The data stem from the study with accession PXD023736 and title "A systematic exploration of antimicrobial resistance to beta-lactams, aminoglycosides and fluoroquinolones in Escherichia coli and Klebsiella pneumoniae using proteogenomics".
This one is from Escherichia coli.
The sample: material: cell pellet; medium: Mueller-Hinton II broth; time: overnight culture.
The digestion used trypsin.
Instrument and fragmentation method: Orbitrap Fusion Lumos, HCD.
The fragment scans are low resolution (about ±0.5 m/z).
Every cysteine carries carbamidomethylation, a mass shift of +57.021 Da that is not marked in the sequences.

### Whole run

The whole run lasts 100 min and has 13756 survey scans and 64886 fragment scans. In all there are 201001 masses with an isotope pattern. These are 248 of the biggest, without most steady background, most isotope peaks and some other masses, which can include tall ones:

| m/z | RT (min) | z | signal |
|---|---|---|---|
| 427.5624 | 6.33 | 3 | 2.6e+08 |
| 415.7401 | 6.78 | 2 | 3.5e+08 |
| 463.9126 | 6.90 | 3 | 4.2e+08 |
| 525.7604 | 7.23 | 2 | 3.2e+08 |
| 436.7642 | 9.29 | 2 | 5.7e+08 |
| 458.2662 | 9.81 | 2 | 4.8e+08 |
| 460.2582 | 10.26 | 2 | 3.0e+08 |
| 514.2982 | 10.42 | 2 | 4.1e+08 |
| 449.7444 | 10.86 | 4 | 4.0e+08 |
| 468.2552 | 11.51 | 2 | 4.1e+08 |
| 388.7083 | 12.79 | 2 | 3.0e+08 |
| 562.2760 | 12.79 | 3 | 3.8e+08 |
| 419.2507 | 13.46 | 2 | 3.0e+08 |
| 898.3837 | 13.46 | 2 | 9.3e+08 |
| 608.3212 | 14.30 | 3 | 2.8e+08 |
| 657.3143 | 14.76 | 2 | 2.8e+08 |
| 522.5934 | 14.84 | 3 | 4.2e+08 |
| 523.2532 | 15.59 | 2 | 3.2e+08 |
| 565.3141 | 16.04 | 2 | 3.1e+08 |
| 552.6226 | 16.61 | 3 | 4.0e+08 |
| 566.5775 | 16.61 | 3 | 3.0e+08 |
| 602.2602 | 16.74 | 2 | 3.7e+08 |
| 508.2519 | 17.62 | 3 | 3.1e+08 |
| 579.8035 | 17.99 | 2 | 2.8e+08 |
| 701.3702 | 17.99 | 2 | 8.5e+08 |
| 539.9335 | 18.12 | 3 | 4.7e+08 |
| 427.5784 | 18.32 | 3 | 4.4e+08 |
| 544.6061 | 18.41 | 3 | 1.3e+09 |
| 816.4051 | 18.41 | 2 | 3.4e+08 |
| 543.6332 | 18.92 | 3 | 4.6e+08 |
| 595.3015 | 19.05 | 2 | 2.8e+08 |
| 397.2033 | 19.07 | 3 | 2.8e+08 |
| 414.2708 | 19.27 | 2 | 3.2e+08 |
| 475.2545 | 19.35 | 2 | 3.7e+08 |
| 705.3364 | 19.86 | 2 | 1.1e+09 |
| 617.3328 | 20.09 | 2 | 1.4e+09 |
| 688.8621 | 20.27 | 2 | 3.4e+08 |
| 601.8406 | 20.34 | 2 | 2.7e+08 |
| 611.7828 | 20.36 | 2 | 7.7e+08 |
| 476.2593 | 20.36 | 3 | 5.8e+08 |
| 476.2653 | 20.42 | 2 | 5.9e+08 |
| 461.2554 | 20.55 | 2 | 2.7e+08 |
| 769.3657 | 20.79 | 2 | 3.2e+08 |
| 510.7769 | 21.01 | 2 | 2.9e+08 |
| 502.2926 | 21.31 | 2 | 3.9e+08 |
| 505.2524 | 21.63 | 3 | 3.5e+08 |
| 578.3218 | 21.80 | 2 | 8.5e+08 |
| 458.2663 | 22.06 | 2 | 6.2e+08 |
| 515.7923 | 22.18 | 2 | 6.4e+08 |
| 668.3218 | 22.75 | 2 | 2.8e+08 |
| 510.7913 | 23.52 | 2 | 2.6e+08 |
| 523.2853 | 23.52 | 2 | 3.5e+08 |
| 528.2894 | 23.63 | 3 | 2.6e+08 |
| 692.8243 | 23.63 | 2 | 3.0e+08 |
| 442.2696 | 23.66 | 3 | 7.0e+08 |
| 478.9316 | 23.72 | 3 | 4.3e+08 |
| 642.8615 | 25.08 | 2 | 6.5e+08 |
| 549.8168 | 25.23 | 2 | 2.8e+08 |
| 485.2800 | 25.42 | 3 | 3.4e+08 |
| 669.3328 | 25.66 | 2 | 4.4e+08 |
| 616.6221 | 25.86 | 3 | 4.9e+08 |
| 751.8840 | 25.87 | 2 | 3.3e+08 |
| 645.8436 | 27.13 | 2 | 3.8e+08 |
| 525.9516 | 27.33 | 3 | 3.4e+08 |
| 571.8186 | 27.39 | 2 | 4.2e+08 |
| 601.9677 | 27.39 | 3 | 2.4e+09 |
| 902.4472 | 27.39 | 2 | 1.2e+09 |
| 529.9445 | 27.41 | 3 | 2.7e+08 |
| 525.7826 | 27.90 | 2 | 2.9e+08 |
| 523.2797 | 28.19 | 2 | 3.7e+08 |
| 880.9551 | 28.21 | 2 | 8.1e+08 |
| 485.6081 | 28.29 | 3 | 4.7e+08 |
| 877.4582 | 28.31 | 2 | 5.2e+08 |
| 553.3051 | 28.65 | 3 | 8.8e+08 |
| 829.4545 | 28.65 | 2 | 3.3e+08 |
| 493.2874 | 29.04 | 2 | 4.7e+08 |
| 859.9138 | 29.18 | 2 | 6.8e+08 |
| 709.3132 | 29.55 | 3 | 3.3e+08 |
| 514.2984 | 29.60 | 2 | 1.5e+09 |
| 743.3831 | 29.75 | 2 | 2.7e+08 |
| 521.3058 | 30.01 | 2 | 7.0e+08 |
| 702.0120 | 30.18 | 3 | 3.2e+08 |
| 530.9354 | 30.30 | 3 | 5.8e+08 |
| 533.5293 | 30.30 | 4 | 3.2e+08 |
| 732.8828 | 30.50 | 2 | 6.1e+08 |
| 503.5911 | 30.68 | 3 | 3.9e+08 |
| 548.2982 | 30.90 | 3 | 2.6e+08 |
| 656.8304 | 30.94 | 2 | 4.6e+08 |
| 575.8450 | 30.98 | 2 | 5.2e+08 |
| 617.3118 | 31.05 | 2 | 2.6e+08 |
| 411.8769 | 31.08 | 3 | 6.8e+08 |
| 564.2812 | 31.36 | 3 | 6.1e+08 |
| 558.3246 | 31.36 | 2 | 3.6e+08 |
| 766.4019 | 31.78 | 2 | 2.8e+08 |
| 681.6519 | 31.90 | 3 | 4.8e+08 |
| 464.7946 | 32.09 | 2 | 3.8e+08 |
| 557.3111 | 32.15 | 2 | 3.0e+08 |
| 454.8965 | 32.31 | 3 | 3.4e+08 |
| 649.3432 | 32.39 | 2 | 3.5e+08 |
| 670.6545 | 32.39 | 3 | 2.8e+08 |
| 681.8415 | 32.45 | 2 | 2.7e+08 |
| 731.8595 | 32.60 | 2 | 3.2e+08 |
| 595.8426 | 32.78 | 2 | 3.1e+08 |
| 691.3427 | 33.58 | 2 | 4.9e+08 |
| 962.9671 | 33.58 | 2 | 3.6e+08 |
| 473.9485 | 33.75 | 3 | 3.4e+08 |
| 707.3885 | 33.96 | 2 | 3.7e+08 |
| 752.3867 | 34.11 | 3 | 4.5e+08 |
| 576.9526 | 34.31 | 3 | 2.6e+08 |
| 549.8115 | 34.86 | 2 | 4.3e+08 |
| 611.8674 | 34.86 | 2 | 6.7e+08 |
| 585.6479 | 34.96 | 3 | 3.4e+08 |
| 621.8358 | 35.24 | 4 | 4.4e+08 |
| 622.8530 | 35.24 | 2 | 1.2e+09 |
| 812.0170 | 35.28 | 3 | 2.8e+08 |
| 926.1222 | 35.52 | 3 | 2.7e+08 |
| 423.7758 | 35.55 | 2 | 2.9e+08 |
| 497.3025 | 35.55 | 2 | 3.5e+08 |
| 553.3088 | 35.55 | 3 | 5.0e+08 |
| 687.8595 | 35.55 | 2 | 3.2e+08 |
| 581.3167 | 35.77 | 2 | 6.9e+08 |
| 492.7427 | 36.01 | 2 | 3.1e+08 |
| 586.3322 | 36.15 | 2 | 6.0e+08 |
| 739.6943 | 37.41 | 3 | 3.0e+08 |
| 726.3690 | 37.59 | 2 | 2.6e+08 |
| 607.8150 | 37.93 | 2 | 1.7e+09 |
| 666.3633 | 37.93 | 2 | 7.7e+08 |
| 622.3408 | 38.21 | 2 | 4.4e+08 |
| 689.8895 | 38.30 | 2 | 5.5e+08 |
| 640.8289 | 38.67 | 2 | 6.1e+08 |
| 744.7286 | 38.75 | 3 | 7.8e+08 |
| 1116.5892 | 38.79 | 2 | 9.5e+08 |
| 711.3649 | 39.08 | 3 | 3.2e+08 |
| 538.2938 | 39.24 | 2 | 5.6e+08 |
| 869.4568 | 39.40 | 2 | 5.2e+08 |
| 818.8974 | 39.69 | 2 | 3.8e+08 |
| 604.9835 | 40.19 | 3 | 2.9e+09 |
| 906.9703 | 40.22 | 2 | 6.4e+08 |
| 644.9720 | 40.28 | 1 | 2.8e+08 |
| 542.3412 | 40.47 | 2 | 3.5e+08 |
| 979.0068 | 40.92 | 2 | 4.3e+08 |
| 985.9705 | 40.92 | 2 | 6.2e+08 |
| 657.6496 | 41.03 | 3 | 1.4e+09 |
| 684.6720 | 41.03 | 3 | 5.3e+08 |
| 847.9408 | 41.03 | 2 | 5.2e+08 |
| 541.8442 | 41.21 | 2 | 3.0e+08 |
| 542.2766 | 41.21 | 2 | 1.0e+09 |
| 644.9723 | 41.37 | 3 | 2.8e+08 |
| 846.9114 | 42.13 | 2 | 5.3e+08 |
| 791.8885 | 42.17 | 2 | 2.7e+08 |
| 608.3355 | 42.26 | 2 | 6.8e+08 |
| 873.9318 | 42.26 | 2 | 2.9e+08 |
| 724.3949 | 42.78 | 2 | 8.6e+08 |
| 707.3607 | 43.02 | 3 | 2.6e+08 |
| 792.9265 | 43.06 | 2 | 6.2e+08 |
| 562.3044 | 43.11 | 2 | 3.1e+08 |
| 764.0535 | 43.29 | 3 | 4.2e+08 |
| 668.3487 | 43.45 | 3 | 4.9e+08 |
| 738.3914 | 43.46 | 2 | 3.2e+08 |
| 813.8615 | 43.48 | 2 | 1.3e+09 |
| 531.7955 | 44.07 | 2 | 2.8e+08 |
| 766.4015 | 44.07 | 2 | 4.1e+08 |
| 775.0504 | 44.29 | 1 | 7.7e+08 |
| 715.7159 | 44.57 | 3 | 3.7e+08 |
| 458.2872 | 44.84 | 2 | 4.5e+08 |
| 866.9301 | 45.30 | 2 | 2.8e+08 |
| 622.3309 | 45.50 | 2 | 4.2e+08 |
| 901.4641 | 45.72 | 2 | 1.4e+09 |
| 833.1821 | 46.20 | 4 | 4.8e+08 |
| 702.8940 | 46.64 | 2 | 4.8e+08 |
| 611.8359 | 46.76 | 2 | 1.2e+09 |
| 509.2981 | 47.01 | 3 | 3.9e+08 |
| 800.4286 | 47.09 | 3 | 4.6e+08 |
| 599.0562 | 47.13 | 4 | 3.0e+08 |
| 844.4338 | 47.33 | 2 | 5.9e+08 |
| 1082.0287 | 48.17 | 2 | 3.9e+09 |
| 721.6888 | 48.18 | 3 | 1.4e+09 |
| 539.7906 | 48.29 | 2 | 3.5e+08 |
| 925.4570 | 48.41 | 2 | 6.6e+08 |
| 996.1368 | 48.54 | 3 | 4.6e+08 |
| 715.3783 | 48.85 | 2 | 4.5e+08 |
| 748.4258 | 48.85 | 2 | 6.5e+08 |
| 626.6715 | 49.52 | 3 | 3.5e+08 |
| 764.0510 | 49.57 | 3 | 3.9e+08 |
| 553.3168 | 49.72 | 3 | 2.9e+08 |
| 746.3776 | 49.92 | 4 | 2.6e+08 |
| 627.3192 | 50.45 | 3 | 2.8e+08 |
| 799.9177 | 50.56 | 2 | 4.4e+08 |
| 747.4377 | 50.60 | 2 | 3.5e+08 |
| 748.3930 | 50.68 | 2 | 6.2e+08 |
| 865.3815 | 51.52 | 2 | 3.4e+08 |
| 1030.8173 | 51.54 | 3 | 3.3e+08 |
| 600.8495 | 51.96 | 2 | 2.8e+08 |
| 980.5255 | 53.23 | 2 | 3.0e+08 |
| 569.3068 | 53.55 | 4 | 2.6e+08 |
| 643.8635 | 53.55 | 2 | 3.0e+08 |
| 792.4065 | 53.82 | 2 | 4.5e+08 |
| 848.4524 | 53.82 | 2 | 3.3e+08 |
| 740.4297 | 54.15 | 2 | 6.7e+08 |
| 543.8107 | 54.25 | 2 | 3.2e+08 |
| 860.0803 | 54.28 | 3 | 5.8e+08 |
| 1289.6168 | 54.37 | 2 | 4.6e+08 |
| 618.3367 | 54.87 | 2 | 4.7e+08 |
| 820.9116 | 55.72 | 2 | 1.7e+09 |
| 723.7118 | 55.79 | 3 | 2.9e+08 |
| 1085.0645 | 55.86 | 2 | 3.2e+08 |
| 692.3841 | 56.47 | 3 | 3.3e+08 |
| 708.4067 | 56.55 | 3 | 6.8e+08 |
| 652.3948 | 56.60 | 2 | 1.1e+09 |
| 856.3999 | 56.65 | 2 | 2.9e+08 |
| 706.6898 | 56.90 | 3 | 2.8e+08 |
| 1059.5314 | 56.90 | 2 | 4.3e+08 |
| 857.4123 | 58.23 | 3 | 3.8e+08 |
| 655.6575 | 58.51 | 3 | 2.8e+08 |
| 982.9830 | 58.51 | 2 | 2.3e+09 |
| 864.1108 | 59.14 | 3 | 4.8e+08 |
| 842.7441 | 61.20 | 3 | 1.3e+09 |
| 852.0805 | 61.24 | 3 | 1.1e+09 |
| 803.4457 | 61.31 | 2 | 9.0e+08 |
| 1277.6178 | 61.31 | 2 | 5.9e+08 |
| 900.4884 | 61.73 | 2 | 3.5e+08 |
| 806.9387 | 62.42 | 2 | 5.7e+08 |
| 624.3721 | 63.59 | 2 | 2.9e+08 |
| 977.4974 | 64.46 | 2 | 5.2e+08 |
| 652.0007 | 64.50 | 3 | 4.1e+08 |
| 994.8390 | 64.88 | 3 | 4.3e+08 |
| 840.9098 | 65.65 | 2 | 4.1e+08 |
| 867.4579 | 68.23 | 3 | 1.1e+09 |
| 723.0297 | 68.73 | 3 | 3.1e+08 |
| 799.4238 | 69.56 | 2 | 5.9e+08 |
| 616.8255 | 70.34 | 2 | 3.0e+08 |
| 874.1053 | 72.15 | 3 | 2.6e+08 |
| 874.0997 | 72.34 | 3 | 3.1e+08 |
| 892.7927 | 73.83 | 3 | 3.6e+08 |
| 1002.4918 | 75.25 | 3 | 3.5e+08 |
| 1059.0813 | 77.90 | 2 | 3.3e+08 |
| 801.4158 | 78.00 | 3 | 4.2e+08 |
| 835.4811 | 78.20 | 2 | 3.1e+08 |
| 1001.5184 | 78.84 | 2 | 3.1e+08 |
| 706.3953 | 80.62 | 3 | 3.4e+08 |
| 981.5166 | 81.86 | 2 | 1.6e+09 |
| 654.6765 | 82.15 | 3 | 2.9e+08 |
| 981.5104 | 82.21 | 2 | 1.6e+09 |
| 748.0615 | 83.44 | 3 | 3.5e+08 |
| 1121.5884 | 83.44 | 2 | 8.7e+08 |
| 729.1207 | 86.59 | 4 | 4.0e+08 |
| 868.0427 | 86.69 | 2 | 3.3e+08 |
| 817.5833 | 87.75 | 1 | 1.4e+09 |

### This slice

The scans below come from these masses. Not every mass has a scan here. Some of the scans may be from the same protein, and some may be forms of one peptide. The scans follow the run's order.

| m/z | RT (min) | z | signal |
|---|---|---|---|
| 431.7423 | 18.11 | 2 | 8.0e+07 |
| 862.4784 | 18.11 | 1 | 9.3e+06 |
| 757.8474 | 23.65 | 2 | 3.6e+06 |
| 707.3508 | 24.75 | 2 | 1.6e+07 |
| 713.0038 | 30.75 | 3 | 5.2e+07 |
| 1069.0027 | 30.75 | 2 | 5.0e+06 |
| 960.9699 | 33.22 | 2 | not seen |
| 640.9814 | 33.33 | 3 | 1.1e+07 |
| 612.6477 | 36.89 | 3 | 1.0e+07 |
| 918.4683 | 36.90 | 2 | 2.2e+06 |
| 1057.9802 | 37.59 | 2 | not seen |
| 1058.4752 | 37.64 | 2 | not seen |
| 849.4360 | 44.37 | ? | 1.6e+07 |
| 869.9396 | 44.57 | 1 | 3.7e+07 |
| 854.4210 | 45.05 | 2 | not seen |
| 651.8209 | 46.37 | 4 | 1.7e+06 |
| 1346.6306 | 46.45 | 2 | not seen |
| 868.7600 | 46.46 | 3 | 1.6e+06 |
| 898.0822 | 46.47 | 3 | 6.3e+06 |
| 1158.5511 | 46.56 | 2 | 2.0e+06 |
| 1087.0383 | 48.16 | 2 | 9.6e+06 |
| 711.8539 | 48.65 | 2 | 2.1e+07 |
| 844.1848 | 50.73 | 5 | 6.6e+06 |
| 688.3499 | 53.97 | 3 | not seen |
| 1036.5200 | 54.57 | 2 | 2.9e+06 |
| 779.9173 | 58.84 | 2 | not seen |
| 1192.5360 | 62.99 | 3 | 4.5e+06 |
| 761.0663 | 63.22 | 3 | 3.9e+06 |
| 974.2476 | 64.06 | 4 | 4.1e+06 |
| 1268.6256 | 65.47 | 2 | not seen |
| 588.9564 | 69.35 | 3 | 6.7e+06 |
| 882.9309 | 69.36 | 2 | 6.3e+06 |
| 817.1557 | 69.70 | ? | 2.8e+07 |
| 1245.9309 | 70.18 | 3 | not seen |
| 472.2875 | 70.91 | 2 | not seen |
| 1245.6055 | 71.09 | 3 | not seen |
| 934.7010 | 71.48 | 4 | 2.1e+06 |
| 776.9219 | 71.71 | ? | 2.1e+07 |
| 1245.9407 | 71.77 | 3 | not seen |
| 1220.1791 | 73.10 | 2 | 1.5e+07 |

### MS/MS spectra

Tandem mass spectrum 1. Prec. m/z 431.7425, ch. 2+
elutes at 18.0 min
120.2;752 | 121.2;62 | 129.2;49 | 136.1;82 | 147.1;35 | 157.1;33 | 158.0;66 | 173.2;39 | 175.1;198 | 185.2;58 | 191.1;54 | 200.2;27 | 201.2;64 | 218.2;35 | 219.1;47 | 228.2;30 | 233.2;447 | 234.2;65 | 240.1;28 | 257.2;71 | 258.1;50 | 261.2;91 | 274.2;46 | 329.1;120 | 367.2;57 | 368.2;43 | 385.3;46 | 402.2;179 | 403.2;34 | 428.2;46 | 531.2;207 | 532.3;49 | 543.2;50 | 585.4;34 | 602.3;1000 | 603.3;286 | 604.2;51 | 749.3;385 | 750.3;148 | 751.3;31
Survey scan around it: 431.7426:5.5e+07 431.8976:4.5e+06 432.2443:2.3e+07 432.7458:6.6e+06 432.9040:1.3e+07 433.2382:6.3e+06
Interpretation: LFAEQVR
Probability: 98%
Other candidates: nothing close
Matched peaks:
y1	175.1
y2	274.2
y3	402.2
y4	531.2
y5	602.3
y6	749.3
b2	261.2
y1-H2O	157.1
y1-NH3	158.0
y3-NH3	385.3
y5-NH3	585.4
a2	233.2
Imm-F	120.2
y3 M+1	403.2
y4 M+1	532.3
y5 M+1	603.3
y6 M+1	750.3

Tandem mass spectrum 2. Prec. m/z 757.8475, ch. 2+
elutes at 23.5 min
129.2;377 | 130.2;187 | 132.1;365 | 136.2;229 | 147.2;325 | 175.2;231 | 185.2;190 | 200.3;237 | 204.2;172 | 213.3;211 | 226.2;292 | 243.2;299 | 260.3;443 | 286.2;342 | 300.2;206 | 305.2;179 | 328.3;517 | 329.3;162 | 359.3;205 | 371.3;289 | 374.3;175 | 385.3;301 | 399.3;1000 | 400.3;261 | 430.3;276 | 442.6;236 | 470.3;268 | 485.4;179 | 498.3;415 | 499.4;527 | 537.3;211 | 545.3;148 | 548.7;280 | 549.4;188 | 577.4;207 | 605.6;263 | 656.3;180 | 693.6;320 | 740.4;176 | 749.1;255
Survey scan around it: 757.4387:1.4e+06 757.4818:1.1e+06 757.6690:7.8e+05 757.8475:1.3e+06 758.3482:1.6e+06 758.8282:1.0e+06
Interpretation: NQSSDW[Trp->Kynurenin]QQYNIK
Probability: 85%
Other candidates: nothing close
Matched peaks:
y1	147.2
y2	260.3
y3	374.3
y4	537.3
b2	243.2
y1-H2O	129.2
b2-NH3	226.2
b4-H2O	399.3
precursor-H2O(2+)	749.1
Imm-Y	136.2

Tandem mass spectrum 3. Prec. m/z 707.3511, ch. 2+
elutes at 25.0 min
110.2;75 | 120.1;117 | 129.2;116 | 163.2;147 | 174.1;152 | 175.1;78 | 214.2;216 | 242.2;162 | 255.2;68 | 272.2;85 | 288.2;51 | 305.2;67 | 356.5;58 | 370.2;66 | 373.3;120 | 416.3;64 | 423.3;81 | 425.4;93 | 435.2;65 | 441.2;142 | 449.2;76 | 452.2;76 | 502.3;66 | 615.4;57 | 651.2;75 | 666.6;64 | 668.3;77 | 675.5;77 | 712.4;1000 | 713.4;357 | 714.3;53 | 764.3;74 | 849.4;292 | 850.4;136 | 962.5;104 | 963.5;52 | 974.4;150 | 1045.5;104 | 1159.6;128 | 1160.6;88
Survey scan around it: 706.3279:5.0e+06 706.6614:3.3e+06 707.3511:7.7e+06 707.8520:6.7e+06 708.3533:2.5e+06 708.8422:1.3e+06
Interpretation: W[Trp->Kynurenin]NM[Oxidation]LHPLETPR
Probability: 90%
Other candidates: nothing close
Matched peaks:
y1	175.1
y2	272.2
y3	373.3
y4	502.3
y5	615.4
y6	712.4
y7	849.4
y7(2+)	425.4
y8	962.5
b2	305.2
b3	452.2
y2-NH3	255.2
y7-H2O(2+)	416.3
b2-NH3	288.2
b3-NH3	435.2
a1	163.2
Imm-H	110.2
y6 M+1	713.4
y7 M+1	850.4
y8 M+1	963.5

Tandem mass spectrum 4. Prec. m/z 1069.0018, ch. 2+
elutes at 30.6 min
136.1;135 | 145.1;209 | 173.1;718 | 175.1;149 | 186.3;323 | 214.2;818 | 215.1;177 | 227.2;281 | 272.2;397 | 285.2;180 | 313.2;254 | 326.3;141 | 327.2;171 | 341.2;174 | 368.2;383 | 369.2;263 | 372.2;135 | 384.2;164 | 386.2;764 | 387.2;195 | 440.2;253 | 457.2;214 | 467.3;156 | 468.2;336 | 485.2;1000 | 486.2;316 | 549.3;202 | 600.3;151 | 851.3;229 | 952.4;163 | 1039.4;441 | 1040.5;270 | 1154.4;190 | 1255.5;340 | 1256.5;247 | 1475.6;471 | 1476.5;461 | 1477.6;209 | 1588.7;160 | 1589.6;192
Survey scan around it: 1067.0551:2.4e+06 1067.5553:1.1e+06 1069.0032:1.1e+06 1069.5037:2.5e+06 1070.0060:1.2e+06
Interpretation: TAVNVIGYTDSTGGHDLNM[Oxidation]R
Probability: 90%
Other candidates: nothing close
Matched peaks:
y1	175.1
y4	549.3
b2	173.1
b3	272.2
b4	386.2
b5	485.2
b16	1588.7
b17(2+)	851.3
b4-H2O	368.2
b5-H2O	467.3
b5-NH3	468.2
a2	145.1
a5	457.2
Imm-Y	136.1
b4 M+1	387.2
b5 M+1	486.2
b16 M+1	1589.6

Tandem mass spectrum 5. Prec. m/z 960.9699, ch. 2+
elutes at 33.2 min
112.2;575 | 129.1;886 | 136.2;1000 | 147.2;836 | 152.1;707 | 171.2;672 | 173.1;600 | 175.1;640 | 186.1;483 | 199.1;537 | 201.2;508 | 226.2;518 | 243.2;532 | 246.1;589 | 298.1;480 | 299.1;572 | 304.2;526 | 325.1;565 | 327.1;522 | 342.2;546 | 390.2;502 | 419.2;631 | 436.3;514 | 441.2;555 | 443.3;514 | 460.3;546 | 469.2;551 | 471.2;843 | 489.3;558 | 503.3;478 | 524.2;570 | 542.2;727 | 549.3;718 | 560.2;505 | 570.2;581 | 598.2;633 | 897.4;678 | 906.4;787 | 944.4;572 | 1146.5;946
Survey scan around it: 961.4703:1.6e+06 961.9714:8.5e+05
Interpretation: VTDGSGAAVQEGQGDLW[Trp->Kynurenin]VK
Probability: 40%
Other candidates: nothing close
Matched peaks:
y1	147.2
y2	246.1
y3	436.3
y4	549.3
y8	906.4
b2	201.2
b5	460.3
y1-H2O	129.1
b3-H2O	298.1
b7-H2O	570.2
a2	173.1

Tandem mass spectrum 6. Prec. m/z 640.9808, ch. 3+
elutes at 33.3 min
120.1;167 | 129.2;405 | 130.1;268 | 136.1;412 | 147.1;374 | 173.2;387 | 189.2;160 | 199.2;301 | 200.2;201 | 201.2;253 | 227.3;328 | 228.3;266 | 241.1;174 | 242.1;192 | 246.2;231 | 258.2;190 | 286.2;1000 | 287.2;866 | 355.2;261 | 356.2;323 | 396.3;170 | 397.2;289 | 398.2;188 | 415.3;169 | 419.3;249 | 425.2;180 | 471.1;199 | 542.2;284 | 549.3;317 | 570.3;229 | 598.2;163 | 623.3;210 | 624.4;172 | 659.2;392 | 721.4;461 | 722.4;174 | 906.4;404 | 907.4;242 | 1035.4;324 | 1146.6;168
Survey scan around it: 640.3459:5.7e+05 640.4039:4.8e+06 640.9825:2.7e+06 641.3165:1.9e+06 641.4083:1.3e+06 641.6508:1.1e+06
Interpretation: VTDGSGAAVQEGQGDLW[Trp->Kynurenin]VK
Probability: 85%
Other candidates: nothing close
Matched peaks:
y1	147.1
y2	246.2
y4	549.3
y6	721.4
y7(2+)	425.2
y8	906.4
y9	1035.4
b2	201.2
b8	659.2
y1-H2O	129.2
y3-NH3	419.3
y10-NH3	1146.6
b4-H2O	355.2
b7-H2O	570.3
a2	173.2
y11-NH3(2+) or y11-H2O(2+)	623.3
y6 M+1	722.4
y8 M+1	907.4

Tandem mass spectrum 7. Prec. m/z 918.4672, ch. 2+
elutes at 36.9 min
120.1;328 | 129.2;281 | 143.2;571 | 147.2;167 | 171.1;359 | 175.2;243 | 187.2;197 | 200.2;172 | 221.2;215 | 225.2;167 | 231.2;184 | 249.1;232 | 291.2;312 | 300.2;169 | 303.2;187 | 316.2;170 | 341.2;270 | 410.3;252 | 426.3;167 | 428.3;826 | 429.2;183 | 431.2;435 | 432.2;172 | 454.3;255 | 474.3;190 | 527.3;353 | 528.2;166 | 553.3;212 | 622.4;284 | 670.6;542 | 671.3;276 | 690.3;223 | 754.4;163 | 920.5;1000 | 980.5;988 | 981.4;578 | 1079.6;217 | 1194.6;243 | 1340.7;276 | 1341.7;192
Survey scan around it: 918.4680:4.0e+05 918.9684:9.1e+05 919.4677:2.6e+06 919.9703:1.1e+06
Interpretation: FTFTPPQGVTVDDQRK
Probability: 90%
Other candidates: nothing close
Matched peaks:
y1	147.2
y2	303.2
y3	431.2
y12(2+)	670.6
b2	249.1
y1-H2O	129.2
b2-H2O	231.2
a2	221.2
y3 M+1	432.2

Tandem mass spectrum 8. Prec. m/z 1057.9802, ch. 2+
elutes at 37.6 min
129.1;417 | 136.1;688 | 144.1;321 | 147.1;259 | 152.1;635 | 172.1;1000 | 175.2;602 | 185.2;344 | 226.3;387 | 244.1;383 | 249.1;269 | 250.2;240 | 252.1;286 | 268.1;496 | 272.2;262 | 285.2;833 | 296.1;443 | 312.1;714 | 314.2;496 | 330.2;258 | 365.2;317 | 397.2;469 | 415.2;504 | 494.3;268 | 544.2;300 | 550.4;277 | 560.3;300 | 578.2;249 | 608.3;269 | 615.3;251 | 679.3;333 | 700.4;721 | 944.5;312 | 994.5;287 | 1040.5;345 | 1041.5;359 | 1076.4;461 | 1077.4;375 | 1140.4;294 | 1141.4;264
Interpretation: NGLPSETYITCAEANEM[Oxidation]AK
Probability: 90%
Other candidates: nothing close
Matched peaks:
y1	147.1
y3	365.2
y4	494.3
y5	608.3
y6	679.3
y10	1140.4
b2	172.1
b3	285.2
b10	1076.4
y1-H2O	129.1
b3-NH3	268.1
a2	144.1
Imm-Y	136.1
b10 M+1	1077.4
y10 M+1	1141.4

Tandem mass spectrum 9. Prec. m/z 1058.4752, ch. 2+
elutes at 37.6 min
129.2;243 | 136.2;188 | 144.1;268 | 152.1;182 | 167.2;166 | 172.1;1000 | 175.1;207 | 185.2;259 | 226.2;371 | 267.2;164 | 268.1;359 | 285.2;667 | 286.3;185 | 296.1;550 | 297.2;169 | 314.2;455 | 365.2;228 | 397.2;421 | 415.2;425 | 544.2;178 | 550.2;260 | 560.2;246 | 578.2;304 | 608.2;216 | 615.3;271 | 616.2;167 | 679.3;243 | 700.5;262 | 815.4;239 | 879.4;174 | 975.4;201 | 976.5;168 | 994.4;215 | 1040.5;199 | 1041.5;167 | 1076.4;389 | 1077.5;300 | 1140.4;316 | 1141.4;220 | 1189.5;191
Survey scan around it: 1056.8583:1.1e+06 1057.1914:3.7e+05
Interpretation: NGLPSETYITCAEANEM[Oxidation]AK with an M+1 precursor
Probability: 90%
Other candidates: nothing close
Matched peaks:
y5	608.2
y6	679.3
y8	879.4
y10	1140.4
b2	172.1
b3	285.2
b9	975.4
b10	1076.4
b3-H2O	267.2
b3-NH3	268.1
a2	144.1
y3 or b4-NH3	365.2
Imm-Y	136.2
b10 M+1	1077.5
y10 M+1	1141.4

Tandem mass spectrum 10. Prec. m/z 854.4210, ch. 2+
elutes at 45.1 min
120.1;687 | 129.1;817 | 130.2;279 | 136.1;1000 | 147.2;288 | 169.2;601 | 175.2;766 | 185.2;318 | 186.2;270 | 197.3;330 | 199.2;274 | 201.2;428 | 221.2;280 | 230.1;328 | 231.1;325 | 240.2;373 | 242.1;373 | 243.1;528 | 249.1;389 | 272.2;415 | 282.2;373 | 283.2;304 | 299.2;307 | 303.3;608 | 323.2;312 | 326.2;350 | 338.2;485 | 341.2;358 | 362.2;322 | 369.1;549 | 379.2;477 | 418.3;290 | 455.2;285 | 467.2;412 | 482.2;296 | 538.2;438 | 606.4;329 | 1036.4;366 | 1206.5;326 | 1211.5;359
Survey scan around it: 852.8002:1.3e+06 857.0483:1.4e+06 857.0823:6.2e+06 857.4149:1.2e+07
Compared with scan 7, this peptide measures about 128.09 Da lighter. The peaks in common include that scan's b2. Moved by the same mass, divided by the ion's charge: scan 7's y2 to 175.2 (y1 here), y3 to 303.3 (y2 here), y12(2+) to 606.4 (y11(2+) here).
Interpretation: FTFTPPQGVTVDDQR
Probability: 90%
Other candidates: nothing close
Matched peaks:
y1	175.2
y2	303.3
y3	418.3
y11	1211.5
y11(2+)	606.4
b2	249.1
a2	221.2

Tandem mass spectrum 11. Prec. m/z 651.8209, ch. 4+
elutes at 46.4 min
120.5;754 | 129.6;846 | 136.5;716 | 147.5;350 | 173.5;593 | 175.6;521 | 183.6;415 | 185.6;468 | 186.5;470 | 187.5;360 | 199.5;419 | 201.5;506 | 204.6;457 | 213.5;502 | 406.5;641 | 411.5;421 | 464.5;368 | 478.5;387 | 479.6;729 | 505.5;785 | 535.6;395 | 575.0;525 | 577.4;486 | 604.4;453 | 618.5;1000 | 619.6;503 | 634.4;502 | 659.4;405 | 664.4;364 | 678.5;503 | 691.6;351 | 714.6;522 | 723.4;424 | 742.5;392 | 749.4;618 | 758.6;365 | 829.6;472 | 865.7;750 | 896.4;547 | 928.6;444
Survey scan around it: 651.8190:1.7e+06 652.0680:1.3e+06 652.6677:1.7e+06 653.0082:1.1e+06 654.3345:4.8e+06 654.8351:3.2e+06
Interpretation: RPNLFNW[Trp->Kynurenin]HM[Oxidation]TQPDESILVSDGK
Probability: 35%
Other candidates: nothing close
Matched peaks:
y1	147.5
y2	204.6
y4	406.5
y5	505.5
y6	618.5
b6	742.5
b8(2+)	535.6
b11(2+)	723.4
b13(2+)	829.6
Imm-F	120.5
y6 M+1	619.6

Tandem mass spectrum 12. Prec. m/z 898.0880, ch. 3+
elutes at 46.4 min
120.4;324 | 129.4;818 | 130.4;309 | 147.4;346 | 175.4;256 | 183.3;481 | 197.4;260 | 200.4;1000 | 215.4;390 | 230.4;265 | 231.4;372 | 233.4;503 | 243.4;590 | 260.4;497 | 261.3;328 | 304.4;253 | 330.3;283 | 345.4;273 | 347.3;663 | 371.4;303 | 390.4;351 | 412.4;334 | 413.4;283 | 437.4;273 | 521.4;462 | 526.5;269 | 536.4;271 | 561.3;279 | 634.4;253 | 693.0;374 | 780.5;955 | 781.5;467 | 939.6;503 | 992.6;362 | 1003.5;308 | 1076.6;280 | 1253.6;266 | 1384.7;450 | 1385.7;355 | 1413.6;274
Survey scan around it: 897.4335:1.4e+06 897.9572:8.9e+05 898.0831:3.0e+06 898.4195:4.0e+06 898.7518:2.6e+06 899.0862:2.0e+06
Interpretation: AQM[Oxidation]IEYGDNQLCSGSNKPFFEIK
Probability: 90%
Other candidates: nothing close
Matched peaks:
y1	147.4
y2	260.4
y4	536.4
y6	780.5
y11	1253.6
y12	1413.6
b2	200.4
b3	347.3
y1-H2O	129.4
b3-NH3	330.3
a5	561.3
Imm-F	120.4
y6 M+1	781.5

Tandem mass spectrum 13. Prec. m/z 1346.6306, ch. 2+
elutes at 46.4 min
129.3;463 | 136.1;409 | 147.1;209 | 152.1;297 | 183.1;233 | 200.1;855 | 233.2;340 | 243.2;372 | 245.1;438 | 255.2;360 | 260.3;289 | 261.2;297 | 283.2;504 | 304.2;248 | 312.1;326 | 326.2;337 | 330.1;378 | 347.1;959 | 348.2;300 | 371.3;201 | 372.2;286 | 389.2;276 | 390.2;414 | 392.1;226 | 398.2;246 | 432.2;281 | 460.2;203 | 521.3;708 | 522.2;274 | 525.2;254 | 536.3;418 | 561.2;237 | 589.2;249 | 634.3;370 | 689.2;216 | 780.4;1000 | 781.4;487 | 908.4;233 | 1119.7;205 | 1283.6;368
Same neutral mass as scan 12, in a different charge state and at about the same time. The peaks in common include scan 12's b2, b3, y1, y2, y4 and y6.
Interpretation: AQM[Oxidation]IEYGDNQLCSGSNKPFFEIK
Probability: 90%
Other candidates: nothing close
Matched peaks:
y1	147.1
y2	260.3
y3	389.2
y4	536.3
y6	780.4
y7	908.4
b2	200.1
b3	347.1
b4	460.2
b5	589.2
y2-NH3	243.2
y3-H2O	371.3
y3-NH3	372.2
b2-NH3	183.1
b3-NH3	330.1
a4	432.2
a5	561.2
Imm-Y	136.1
y6 M+1	781.4

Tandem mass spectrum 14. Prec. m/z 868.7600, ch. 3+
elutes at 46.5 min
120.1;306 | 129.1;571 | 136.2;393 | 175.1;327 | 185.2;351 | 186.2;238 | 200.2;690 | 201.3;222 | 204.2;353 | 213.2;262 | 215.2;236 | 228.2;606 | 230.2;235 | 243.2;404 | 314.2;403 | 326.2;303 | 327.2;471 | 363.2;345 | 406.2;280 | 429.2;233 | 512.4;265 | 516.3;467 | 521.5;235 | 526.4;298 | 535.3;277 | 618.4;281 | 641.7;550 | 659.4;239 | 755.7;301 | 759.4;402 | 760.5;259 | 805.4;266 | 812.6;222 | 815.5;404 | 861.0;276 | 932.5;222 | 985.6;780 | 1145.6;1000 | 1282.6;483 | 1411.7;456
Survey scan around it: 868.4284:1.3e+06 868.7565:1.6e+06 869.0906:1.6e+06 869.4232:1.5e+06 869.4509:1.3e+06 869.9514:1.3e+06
Interpretation: RPNLFNW[Trp->Kynurenin]HM[Oxidation]TQPDESILVSDGK
Probability: 35%
Other candidates: nothing close
Matched peaks:
y2	204.2
y4	406.2
y6	618.4
b7	932.5
b8(2+)	535.3
b10(2+)	659.4
b8-H2O(2+)	526.4
a1 or y1-H2O	129.1
Imm-F	120.1

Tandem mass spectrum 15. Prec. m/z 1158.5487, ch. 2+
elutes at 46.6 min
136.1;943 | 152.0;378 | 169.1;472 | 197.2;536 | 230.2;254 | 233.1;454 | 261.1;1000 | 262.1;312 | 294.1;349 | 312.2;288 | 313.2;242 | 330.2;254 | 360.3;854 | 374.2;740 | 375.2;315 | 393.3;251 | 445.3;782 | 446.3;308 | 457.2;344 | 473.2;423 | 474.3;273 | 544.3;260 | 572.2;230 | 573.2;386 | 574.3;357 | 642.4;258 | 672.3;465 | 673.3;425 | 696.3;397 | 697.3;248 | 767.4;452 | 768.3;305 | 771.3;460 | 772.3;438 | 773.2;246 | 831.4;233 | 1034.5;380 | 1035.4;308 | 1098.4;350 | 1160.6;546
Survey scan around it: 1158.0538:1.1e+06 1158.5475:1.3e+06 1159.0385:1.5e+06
Interpretation: VPYIAQVM[Oxidation]NDAPAVASTDYM[Oxidation]K
Probability: 99%
Other candidates: nothing close
Matched peaks:
y2	294.1
y3	457.2
y4	572.2
y5	673.3
y7	831.4
y10	1098.4
b2	197.2
b3	360.3
b4	473.2
b5	544.3
b6	672.3
b7	771.3
a2	169.1
a4	445.3
Imm-Y	136.1

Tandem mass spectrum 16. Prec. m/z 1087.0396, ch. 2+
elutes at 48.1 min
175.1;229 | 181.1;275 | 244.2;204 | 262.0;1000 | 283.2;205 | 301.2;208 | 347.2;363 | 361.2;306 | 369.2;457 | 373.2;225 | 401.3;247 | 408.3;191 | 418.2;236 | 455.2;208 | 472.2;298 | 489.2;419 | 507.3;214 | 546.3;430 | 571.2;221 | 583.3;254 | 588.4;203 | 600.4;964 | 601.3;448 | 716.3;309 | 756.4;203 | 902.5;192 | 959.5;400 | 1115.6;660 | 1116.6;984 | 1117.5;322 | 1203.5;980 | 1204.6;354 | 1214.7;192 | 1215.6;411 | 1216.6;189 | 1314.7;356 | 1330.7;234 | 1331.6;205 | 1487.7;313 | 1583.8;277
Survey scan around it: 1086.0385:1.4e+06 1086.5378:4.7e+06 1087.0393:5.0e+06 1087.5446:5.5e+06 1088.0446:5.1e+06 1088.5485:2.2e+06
Interpretation: M[Oxidation]AQENPGVDVPVYGVPINTR with an M+1 precursor
Probability: 20%
Other candidates: M[Oxidation]AQEN[Deamidated]PGVDVPVYGVPINTR (15%)
Matched peaks (top candidate):
y1	175.1
y5	600.4
y7	756.4
y10	1115.6
y11	1214.7
b3	347.2
y3-NH3	373.2
y5-NH3	583.3
y8-NH3	902.5
a7	716.3
y5 M+1	601.3

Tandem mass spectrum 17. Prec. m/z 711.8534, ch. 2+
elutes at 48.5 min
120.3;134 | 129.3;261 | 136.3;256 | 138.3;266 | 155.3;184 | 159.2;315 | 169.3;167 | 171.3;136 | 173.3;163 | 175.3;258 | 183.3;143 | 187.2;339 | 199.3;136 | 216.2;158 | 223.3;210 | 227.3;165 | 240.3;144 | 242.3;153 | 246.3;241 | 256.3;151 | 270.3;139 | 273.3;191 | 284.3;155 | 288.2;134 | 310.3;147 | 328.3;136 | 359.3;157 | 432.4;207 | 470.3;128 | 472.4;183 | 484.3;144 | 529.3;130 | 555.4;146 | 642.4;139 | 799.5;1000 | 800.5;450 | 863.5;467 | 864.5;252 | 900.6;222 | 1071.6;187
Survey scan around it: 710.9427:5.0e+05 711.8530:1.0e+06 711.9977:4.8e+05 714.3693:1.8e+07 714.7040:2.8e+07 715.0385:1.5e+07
Interpretation: DATGNTPFM[Oxidation]LIAR
Probability: 99%
Other candidates: nothing close
Matched peaks:
y1	175.3
y2	246.3
y3	359.3
y4	472.4
y7	863.5
y7(2+)	432.4
b2	187.2
b3	288.2
b2-H2O	169.3
b3-H2O	270.3
a2	159.2
Imm-F	120.3
y7 M+1	864.5

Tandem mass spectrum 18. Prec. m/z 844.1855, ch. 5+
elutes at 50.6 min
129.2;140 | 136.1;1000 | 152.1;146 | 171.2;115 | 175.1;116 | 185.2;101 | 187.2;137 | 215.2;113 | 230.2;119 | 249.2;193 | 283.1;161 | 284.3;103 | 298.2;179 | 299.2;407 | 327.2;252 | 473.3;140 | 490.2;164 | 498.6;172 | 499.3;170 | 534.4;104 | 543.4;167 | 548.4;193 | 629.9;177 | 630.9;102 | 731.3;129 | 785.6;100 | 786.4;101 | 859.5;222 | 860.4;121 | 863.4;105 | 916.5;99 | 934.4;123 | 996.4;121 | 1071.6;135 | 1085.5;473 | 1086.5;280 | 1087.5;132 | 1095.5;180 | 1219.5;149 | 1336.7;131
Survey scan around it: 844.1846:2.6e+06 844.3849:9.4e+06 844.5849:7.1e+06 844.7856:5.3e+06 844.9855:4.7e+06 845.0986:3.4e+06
Interpretation: M[Oxidation]YGEKQENVYYYITTLNENYHM[Dioxidation]PAMPEGAEEGIRK
Probability: 25%
Other candidates: M[Oxidation]YGEKQENVYYYITTLNENYHMPAM[Dioxidation]PEGAEEGIRK (10%)
Matched peaks (top candidate):
y2(2+)	152.1
y4	473.3
y6	731.3
y8	859.5
y10	1085.5
y10(2+)	543.4
b4(2+)	249.2
b8	996.4
b9	1095.5
b9(2+)	548.4
b10(2+)	629.9
y1-H2O	129.2
a2	283.1
Imm-Y	136.1
y8 M+1	860.4
y10 M+1	1086.5

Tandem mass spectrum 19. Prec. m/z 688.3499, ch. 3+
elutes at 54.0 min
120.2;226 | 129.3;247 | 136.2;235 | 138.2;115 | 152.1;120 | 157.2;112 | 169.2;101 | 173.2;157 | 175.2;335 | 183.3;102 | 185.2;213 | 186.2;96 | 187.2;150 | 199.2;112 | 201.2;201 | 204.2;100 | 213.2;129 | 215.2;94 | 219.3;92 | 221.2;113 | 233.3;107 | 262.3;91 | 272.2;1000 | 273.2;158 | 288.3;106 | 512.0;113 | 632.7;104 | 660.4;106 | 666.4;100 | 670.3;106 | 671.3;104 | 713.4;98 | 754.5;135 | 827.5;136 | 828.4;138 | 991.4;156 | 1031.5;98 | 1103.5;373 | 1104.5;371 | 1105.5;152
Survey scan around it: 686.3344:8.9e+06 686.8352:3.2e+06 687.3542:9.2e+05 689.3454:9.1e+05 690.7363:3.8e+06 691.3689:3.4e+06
Interpretation: unassigned

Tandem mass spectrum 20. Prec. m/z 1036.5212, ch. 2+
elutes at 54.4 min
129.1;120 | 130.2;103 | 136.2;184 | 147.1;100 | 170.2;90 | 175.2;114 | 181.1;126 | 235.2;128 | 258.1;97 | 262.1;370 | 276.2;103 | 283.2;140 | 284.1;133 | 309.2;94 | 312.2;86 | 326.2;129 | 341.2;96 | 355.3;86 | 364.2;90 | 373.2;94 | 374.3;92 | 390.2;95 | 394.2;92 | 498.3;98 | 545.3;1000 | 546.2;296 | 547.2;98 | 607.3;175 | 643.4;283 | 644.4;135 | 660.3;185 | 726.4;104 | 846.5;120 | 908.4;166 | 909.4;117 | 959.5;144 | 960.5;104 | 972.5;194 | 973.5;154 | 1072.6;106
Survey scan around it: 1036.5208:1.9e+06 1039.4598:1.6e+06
Interpretation: NM[Oxidation]QPGETLLIIADDPATTR
Probability: 99%
Other candidates: nothing close
Matched peaks:
y1	175.2
y2	276.2
y5	545.3
y6	660.3
y8	846.5
y9	959.5
y10	1072.6
b2	262.1
b3	390.2
y2-H2O	258.1
y6-NH3	643.4
b3-NH3	373.2
a9	972.5
y5 M+1	546.2
y6-NH3 M+1	644.4
y9 M+1	960.5

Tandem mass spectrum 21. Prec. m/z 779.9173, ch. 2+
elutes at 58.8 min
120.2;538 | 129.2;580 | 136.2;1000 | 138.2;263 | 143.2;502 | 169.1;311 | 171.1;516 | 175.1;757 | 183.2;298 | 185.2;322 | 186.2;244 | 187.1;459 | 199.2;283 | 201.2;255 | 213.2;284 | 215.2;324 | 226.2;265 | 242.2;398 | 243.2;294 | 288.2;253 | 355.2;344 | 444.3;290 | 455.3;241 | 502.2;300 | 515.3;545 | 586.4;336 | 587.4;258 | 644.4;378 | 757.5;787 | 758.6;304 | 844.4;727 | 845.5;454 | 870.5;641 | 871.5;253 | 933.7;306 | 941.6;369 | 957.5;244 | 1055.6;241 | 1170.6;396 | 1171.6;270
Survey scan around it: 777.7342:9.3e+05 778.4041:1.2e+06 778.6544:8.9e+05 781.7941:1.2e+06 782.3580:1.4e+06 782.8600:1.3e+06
Interpretation: AVAM[Oxidation]DNAILENILR
Probability: 99%
Other candidates: nothing close
Matched peaks:
y1	175.1
y2	288.2
y4	515.3
y5	644.4
y6	757.5
y7	870.5
y8	941.6
y9	1055.6
y10	1170.6
b2	171.1
b3	242.2
a2	143.2
y6 M+1	758.6
y7 M+1	871.5
y10 M+1	1171.6

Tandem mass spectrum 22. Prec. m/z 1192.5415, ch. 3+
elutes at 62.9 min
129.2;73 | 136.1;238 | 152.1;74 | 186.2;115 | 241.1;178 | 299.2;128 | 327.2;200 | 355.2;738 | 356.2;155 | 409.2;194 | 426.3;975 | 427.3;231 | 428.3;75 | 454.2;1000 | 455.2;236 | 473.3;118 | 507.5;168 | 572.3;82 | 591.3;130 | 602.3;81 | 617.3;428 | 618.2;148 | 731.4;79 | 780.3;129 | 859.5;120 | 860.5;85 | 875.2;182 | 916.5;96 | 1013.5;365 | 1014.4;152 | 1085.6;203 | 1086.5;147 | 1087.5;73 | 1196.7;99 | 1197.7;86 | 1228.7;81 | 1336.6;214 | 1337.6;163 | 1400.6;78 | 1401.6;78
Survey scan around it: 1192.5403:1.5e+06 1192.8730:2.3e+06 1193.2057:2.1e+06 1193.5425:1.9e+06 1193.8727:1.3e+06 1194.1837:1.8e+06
Interpretation: [Gln->pyro-Glu]-QENVYYYITTLNENYHM[Oxidation]PAM[Oxidation]PEGAEEGIRK
Probability: 90%
Other candidates: nothing close
Matched peaks:
y2(2+)	152.1
y4	473.3
y5	602.3
y6	731.4
y8	859.5
y10	1085.6
y13	1400.6
b2	241.1
b3	355.2
b4	454.2
b5	617.3
b6	780.3
y1-H2O	129.2
a3	327.2
a4	426.3
Imm-Y	136.1
b3 M+1	356.2
b4 M+1	455.2
b5 M+1	618.2
y8 M+1	860.5
y10 M+1	1086.5
y13 M+1	1401.6

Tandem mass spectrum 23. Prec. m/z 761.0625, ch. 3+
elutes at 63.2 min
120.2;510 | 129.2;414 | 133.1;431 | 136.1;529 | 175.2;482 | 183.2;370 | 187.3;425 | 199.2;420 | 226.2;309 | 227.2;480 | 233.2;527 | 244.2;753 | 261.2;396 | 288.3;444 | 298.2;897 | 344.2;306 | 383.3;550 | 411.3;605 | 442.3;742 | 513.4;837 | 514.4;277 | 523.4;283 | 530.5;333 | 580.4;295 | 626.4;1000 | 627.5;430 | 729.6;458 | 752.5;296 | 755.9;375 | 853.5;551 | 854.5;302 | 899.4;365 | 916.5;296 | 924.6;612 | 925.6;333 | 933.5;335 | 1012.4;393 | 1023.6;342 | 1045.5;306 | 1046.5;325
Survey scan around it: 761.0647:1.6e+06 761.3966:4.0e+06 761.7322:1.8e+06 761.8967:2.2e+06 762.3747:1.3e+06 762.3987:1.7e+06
Interpretation: DQPEEM[Oxidation]KADVVVANILAGPLR
Probability: 90%
Other candidates: nothing close
Matched peaks:
y1	175.2
y2	288.3
y4	442.3
y5	513.4
y6	626.4
y8	853.5
y9	924.6
y10	1023.6
b2	244.2
b10(2+)	580.4
y5 M+1	514.4
y6 M+1	627.5
y8 M+1	854.5
y9 M+1	925.6

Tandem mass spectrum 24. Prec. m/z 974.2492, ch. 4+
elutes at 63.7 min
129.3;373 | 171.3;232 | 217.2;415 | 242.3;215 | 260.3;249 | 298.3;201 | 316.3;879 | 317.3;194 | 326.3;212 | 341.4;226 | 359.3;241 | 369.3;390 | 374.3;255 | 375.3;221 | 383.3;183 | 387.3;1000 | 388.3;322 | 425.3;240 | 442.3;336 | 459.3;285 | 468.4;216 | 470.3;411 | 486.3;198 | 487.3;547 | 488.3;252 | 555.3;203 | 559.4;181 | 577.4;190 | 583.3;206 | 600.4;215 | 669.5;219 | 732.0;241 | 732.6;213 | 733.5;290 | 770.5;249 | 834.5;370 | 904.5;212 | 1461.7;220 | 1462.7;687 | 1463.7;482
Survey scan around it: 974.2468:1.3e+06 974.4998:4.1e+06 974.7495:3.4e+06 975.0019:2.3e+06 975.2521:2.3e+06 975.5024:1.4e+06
Interpretation: SGDNIILNM[Oxidation]PNNVTFDSSSATLKPAGANTLTGVAM[Oxidation]VLK
Probability: 60%
Other candidates: nothing close
Matched peaks:
y2	260.3
y3	359.3
y5	577.4
y7	733.5
y8	834.5
b4	374.3
b5	487.3
b6	600.4
y1-H2O	129.3
y2-H2O	242.3
y3-H2O	341.4
y5-H2O	559.4
b5-NH3	470.3
b6-NH3	583.3
a5	459.3

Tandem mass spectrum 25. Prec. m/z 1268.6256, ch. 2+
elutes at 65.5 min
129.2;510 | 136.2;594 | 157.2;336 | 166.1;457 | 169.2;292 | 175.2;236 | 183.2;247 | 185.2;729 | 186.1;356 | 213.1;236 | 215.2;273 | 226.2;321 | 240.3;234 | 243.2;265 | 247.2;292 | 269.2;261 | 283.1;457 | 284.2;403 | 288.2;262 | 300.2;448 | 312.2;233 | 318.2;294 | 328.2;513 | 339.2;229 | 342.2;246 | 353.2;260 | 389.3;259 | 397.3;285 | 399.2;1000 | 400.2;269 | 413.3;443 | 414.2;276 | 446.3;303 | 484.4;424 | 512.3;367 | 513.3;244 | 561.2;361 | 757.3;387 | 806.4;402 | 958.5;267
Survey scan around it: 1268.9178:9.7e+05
Interpretation: ALVDIVPQGN[Deamidated]YFLM[Oxidation]GGSPVDNNAK
Probability: 50%
Other candidates: ALVDIVPQGNYFLM[Oxidation]GGSPVDNNAK with an M+1 precursor (25%); ALVDIVPQ[Deamidated]GNYFLM[Oxidation]GGSPVDNNAK (15%)
Matched peaks (top candidate):
y4	446.3
y5	561.2
y7	757.3
y10	958.5
b2	185.2
b4	399.2
b5	512.3
a2	157.2
Imm-Y	136.2
b4 M+1	400.2

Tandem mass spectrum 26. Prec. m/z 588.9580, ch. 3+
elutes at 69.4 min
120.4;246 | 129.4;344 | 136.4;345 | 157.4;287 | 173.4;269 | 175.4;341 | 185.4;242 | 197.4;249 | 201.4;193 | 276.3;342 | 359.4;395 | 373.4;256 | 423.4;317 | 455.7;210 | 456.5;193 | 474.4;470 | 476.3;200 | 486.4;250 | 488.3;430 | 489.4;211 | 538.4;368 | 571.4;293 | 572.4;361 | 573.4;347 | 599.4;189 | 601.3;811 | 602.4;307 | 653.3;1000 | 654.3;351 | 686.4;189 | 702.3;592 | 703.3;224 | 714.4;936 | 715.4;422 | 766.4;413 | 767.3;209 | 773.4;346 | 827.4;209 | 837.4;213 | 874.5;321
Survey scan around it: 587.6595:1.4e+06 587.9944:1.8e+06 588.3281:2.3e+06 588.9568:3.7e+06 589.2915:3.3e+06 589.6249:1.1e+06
Interpretation: DPQM[Oxidation]LLITAIDDTM[Oxidation]R
Probability: 99%
Other candidates: nothing close
Matched peaks:
y1	175.4
y3	423.4
y4	538.4
y5	653.3
y6	766.4
y7	837.4
b4	488.3
b5	601.3
b6	714.4
b7	827.4
b8-H2O(2+)	455.7
a6	686.4
b5 M+1	602.4
y5 M+1	654.3
b6 M+1	715.4
y6 M+1	767.3

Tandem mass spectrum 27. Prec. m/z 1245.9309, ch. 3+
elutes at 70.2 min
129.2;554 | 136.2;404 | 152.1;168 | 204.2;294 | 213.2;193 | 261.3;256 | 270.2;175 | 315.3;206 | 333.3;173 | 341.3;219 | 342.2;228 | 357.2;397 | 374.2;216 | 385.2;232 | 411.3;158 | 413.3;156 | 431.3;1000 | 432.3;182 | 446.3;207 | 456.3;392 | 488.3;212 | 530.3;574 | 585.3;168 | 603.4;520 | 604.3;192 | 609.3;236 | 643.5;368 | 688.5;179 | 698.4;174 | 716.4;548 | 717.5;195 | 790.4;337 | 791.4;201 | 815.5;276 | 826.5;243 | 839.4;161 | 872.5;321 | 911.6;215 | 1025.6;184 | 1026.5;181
Interpretation: KAPTADLEDDRPSLPDEVALGVTYDN[Deamidated]IDDYLEGK
Probability: 15%
Other candidates: KAPTADLEDDRPSLPDEVALGVTYDNIDDYLEGK with an M+1 precursor (10%)
Matched peaks (top candidate):
y2	204.2
y3	333.3
y4	446.3
y5	609.3
y7	839.4
b8	826.5
y1-H2O	129.2
y3-H2O	315.3
Imm-Y	136.2

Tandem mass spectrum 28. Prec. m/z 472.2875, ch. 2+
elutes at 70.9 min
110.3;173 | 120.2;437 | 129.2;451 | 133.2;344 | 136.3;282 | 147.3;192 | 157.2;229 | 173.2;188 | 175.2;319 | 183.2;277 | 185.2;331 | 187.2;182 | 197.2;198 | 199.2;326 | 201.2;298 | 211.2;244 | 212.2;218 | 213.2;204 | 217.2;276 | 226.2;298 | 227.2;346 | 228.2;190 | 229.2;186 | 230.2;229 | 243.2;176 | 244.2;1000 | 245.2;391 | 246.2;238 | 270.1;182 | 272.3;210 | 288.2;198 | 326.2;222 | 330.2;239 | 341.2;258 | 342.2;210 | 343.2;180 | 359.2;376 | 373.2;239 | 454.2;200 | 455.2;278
Interpretation: no reliable match

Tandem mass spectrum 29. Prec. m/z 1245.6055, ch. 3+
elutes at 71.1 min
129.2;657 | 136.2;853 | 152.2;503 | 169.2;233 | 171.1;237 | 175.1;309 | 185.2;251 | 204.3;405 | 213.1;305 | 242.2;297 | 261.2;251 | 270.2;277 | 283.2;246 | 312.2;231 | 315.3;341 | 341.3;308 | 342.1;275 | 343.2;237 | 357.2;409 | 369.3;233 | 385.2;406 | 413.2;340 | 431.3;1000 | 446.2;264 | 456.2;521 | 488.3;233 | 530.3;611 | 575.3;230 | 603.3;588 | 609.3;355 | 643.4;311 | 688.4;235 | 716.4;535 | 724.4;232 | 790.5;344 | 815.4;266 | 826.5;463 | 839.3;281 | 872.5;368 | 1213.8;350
Interpretation: KAPTADLEDDRPSLPDEVALGVTYDNIDDYLEGK
Probability: 60%
Other candidates: nothing close
Matched peaks:
y2	204.3
y4	446.2
y5	609.3
y6	724.4
y7	839.3
y22(2+)	1213.8
b8	826.5
y1-H2O	129.2
Imm-Y	136.2

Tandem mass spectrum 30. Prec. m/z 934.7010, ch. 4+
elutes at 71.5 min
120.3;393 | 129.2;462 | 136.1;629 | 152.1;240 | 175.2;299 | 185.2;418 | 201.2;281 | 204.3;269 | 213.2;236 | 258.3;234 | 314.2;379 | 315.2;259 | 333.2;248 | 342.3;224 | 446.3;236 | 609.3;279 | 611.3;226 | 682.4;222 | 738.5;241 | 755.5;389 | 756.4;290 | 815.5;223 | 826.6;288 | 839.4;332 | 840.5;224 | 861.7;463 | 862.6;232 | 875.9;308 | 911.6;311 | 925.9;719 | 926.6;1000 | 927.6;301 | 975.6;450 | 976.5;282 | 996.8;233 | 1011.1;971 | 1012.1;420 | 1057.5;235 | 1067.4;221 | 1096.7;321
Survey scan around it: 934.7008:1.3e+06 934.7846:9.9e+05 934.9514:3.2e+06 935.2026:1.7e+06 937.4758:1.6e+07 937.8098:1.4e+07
Interpretation: KAPTADLEDDRPSLPDEVALGVTYDN[Deamidated]IDDYLEGK
Probability: 20%
Other candidates: KAPTADLEDDRPSLPDEVALGVTYDNIDDYLEGK with an M+1 precursor (20%)
Matched peaks (top candidate):
y2	204.3
y3	333.2
y4	446.3
y5	609.3
y7	839.4
y9	1067.4
b8	826.6
b14(2+)	755.5
b16(2+)	861.7
b17(2+)	925.9
b18(2+)	975.6
b19(2+)	1011.1
y1-H2O	129.2
Imm-Y	136.1
y7 M+1	840.5

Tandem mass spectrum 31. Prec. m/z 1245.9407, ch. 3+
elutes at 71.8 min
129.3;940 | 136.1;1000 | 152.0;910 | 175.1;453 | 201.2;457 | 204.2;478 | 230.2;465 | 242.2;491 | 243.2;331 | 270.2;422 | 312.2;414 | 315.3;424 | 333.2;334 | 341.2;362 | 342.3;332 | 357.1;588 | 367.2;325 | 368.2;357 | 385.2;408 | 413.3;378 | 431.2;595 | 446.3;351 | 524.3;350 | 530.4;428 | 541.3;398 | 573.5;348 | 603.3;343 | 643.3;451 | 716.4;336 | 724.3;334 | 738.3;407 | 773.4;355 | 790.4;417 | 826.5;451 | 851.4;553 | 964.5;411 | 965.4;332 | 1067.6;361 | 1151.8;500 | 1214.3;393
Interpretation: KAPTADLEDDRPSLPDEVALGVTYDNIDDYLEGK with an M+1 precursor
Probability: 55%
Other candidates: nothing close
Matched peaks:
y2	204.2
y3	333.2
y4	446.3
y6	724.3
b8	826.5
b20(2+)	1067.6
Imm-Y	136.1

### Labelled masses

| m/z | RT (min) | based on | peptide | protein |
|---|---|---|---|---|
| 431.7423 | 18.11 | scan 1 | LFAEQVR | aceE |
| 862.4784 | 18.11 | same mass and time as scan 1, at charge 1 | LFAEQVR | aceE |
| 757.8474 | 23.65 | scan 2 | NQSSDW[Trp->Kynurenin]QQYNIK | lolA |
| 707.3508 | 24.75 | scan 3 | W[Trp->Kynurenin]NM[Oxidation]LHPLETPR | aceE |
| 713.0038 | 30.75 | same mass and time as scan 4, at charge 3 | TAVNVIGYTDSTGGHDLNM[Oxidation]R | yiaD |
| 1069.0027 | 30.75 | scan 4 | TAVNVIGYTDSTGGHDLNM[Oxidation]R | yiaD |
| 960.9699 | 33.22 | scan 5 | VTDGSGAAVQEGQGDLW[Trp->Kynurenin]VK (only a guess) | lolA, if the peptide is right |
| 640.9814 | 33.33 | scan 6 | VTDGSGAAVQEGQGDLW[Trp->Kynurenin]VK | lolA |
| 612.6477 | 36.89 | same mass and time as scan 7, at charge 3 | FTFTPPQGVTVDDQRK | lolA |
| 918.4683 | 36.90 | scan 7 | FTFTPPQGVTVDDQRK | lolA |
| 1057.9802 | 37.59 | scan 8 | NGLPSETYITCAEANEM[Oxidation]AK | ymgD |
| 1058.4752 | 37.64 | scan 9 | NGLPSETYITCAEANEM[Oxidation]AK with an M+1 precursor | ymgD |
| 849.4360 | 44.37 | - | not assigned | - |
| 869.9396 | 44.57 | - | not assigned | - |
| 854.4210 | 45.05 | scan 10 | FTFTPPQGVTVDDQR | lolA |
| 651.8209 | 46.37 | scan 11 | RPNLFNW[Trp->Kynurenin]HM[Oxidation]TQPDESILVSDGK (only a guess) | lolA, if the peptide is right |
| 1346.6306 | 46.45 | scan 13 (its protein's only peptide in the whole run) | AQM[Oxidation]IEYGDNQLCSGSNKPFFEIK | Uncharacterized protein (A0AAN1AFU0) (rests on one peptide) |
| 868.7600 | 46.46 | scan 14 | RPNLFNW[Trp->Kynurenin]HM[Oxidation]TQPDESILVSDGK (only a guess) | lolA, if the peptide is right |
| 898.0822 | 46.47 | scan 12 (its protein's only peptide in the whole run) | AQM[Oxidation]IEYGDNQLCSGSNKPFFEIK | Uncharacterized protein (A0AAN1AFU0) (rests on one peptide) |
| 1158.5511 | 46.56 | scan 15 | VPYIAQVM[Oxidation]NDAPAVASTDYM[Oxidation]K | aceE |
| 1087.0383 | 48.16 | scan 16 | M[Oxidation]AQENPGVDVPVYGVPINTR with an M+1 precursor (only a guess) | pssA, if the peptide is right |
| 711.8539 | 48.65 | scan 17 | DATGNTPFM[Oxidation]LIAR | lolA |
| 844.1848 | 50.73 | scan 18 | M[Oxidation]YGEKQENVYYYITTLNENYHM[Dioxidation]PAMPEGAEEGIRK (only a guess) | aceE, if the peptide is right |
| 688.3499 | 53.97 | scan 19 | not assigned | - |
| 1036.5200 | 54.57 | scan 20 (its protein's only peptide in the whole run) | NM[Oxidation]QPGETLLIIADDPATTR | tusA (rests on one peptide) |
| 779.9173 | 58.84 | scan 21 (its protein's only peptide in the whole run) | AVAM[Oxidation]DNAILENILR | glsA2 (rests on one peptide) |
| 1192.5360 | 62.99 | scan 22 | [Gln->pyro-Glu]-QENVYYYITTLNENYHM[Oxidation]PAM[Oxidation]PEGAEEGIRK | aceE |
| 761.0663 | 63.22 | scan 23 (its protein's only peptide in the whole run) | DQPEEM[Oxidation]KADVVVANILAGPLR | prmA (rests on one peptide) |
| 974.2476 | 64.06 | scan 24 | SGDNIILNM[Oxidation]PNNVTFDSSSATLKPAGANTLTGVAM[Oxidation]VLK (uncertain) | yiaD, if the peptide is right |
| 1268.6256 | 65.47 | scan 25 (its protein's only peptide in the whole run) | ALVDIVPQGN[Deamidated]YFLM[Oxidation]GGSPVDNNAK (uncertain) | xylF (rests on one peptide) |
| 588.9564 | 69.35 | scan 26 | DPQM[Oxidation]LLITAIDDTM[Oxidation]R | ymgD |
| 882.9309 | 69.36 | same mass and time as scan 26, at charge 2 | DPQM[Oxidation]LLITAIDDTM[Oxidation]R | ymgD |
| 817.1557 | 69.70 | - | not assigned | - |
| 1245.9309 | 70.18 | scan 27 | KAPTADLEDDRPSLPDEVALGVTYDN[Deamidated]IDDYLEGK (only a guess) | nadE, if the peptide is right |
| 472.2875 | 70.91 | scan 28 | not assigned | - |
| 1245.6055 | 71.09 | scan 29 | KAPTADLEDDRPSLPDEVALGVTYDNIDDYLEGK (uncertain) | nadE, if the peptide is right |
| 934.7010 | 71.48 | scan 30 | KAPTADLEDDRPSLPDEVALGVTYDN[Deamidated]IDDYLEGK (only a guess) | nadE, if the peptide is right |
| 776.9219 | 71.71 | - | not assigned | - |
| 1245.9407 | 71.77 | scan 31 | KAPTADLEDDRPSLPDEVALGVTYDNIDDYLEGK with an M+1 precursor (uncertain) | nadE, if the peptide is right |
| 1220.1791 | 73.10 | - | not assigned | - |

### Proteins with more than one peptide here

- Scans 1, 3, 15 and 22: 4 peptides of Pyruvate dehydrogenase E1 component (aceE, P0AFG9). These scans cover residues 683-712 and 775-813 of its 887 residues. Scan 18 may belong here too.
- Scans 2, 6, 7, 10 and 17: 5 peptides of Outer-membrane lipoprotein carrier protein (lolA, P61318). These scans cover residues 45-63, 104-128 and 188-203 of its 203 residues. Scans 5, 11 and 14 may belong here too.
- Scans 8, 9 and 26: 2 peptides of Uncharacterized protein YmgD (ymgD, P0AB46). These scans cover residues 26-44 and 90-104 of its 109 residues.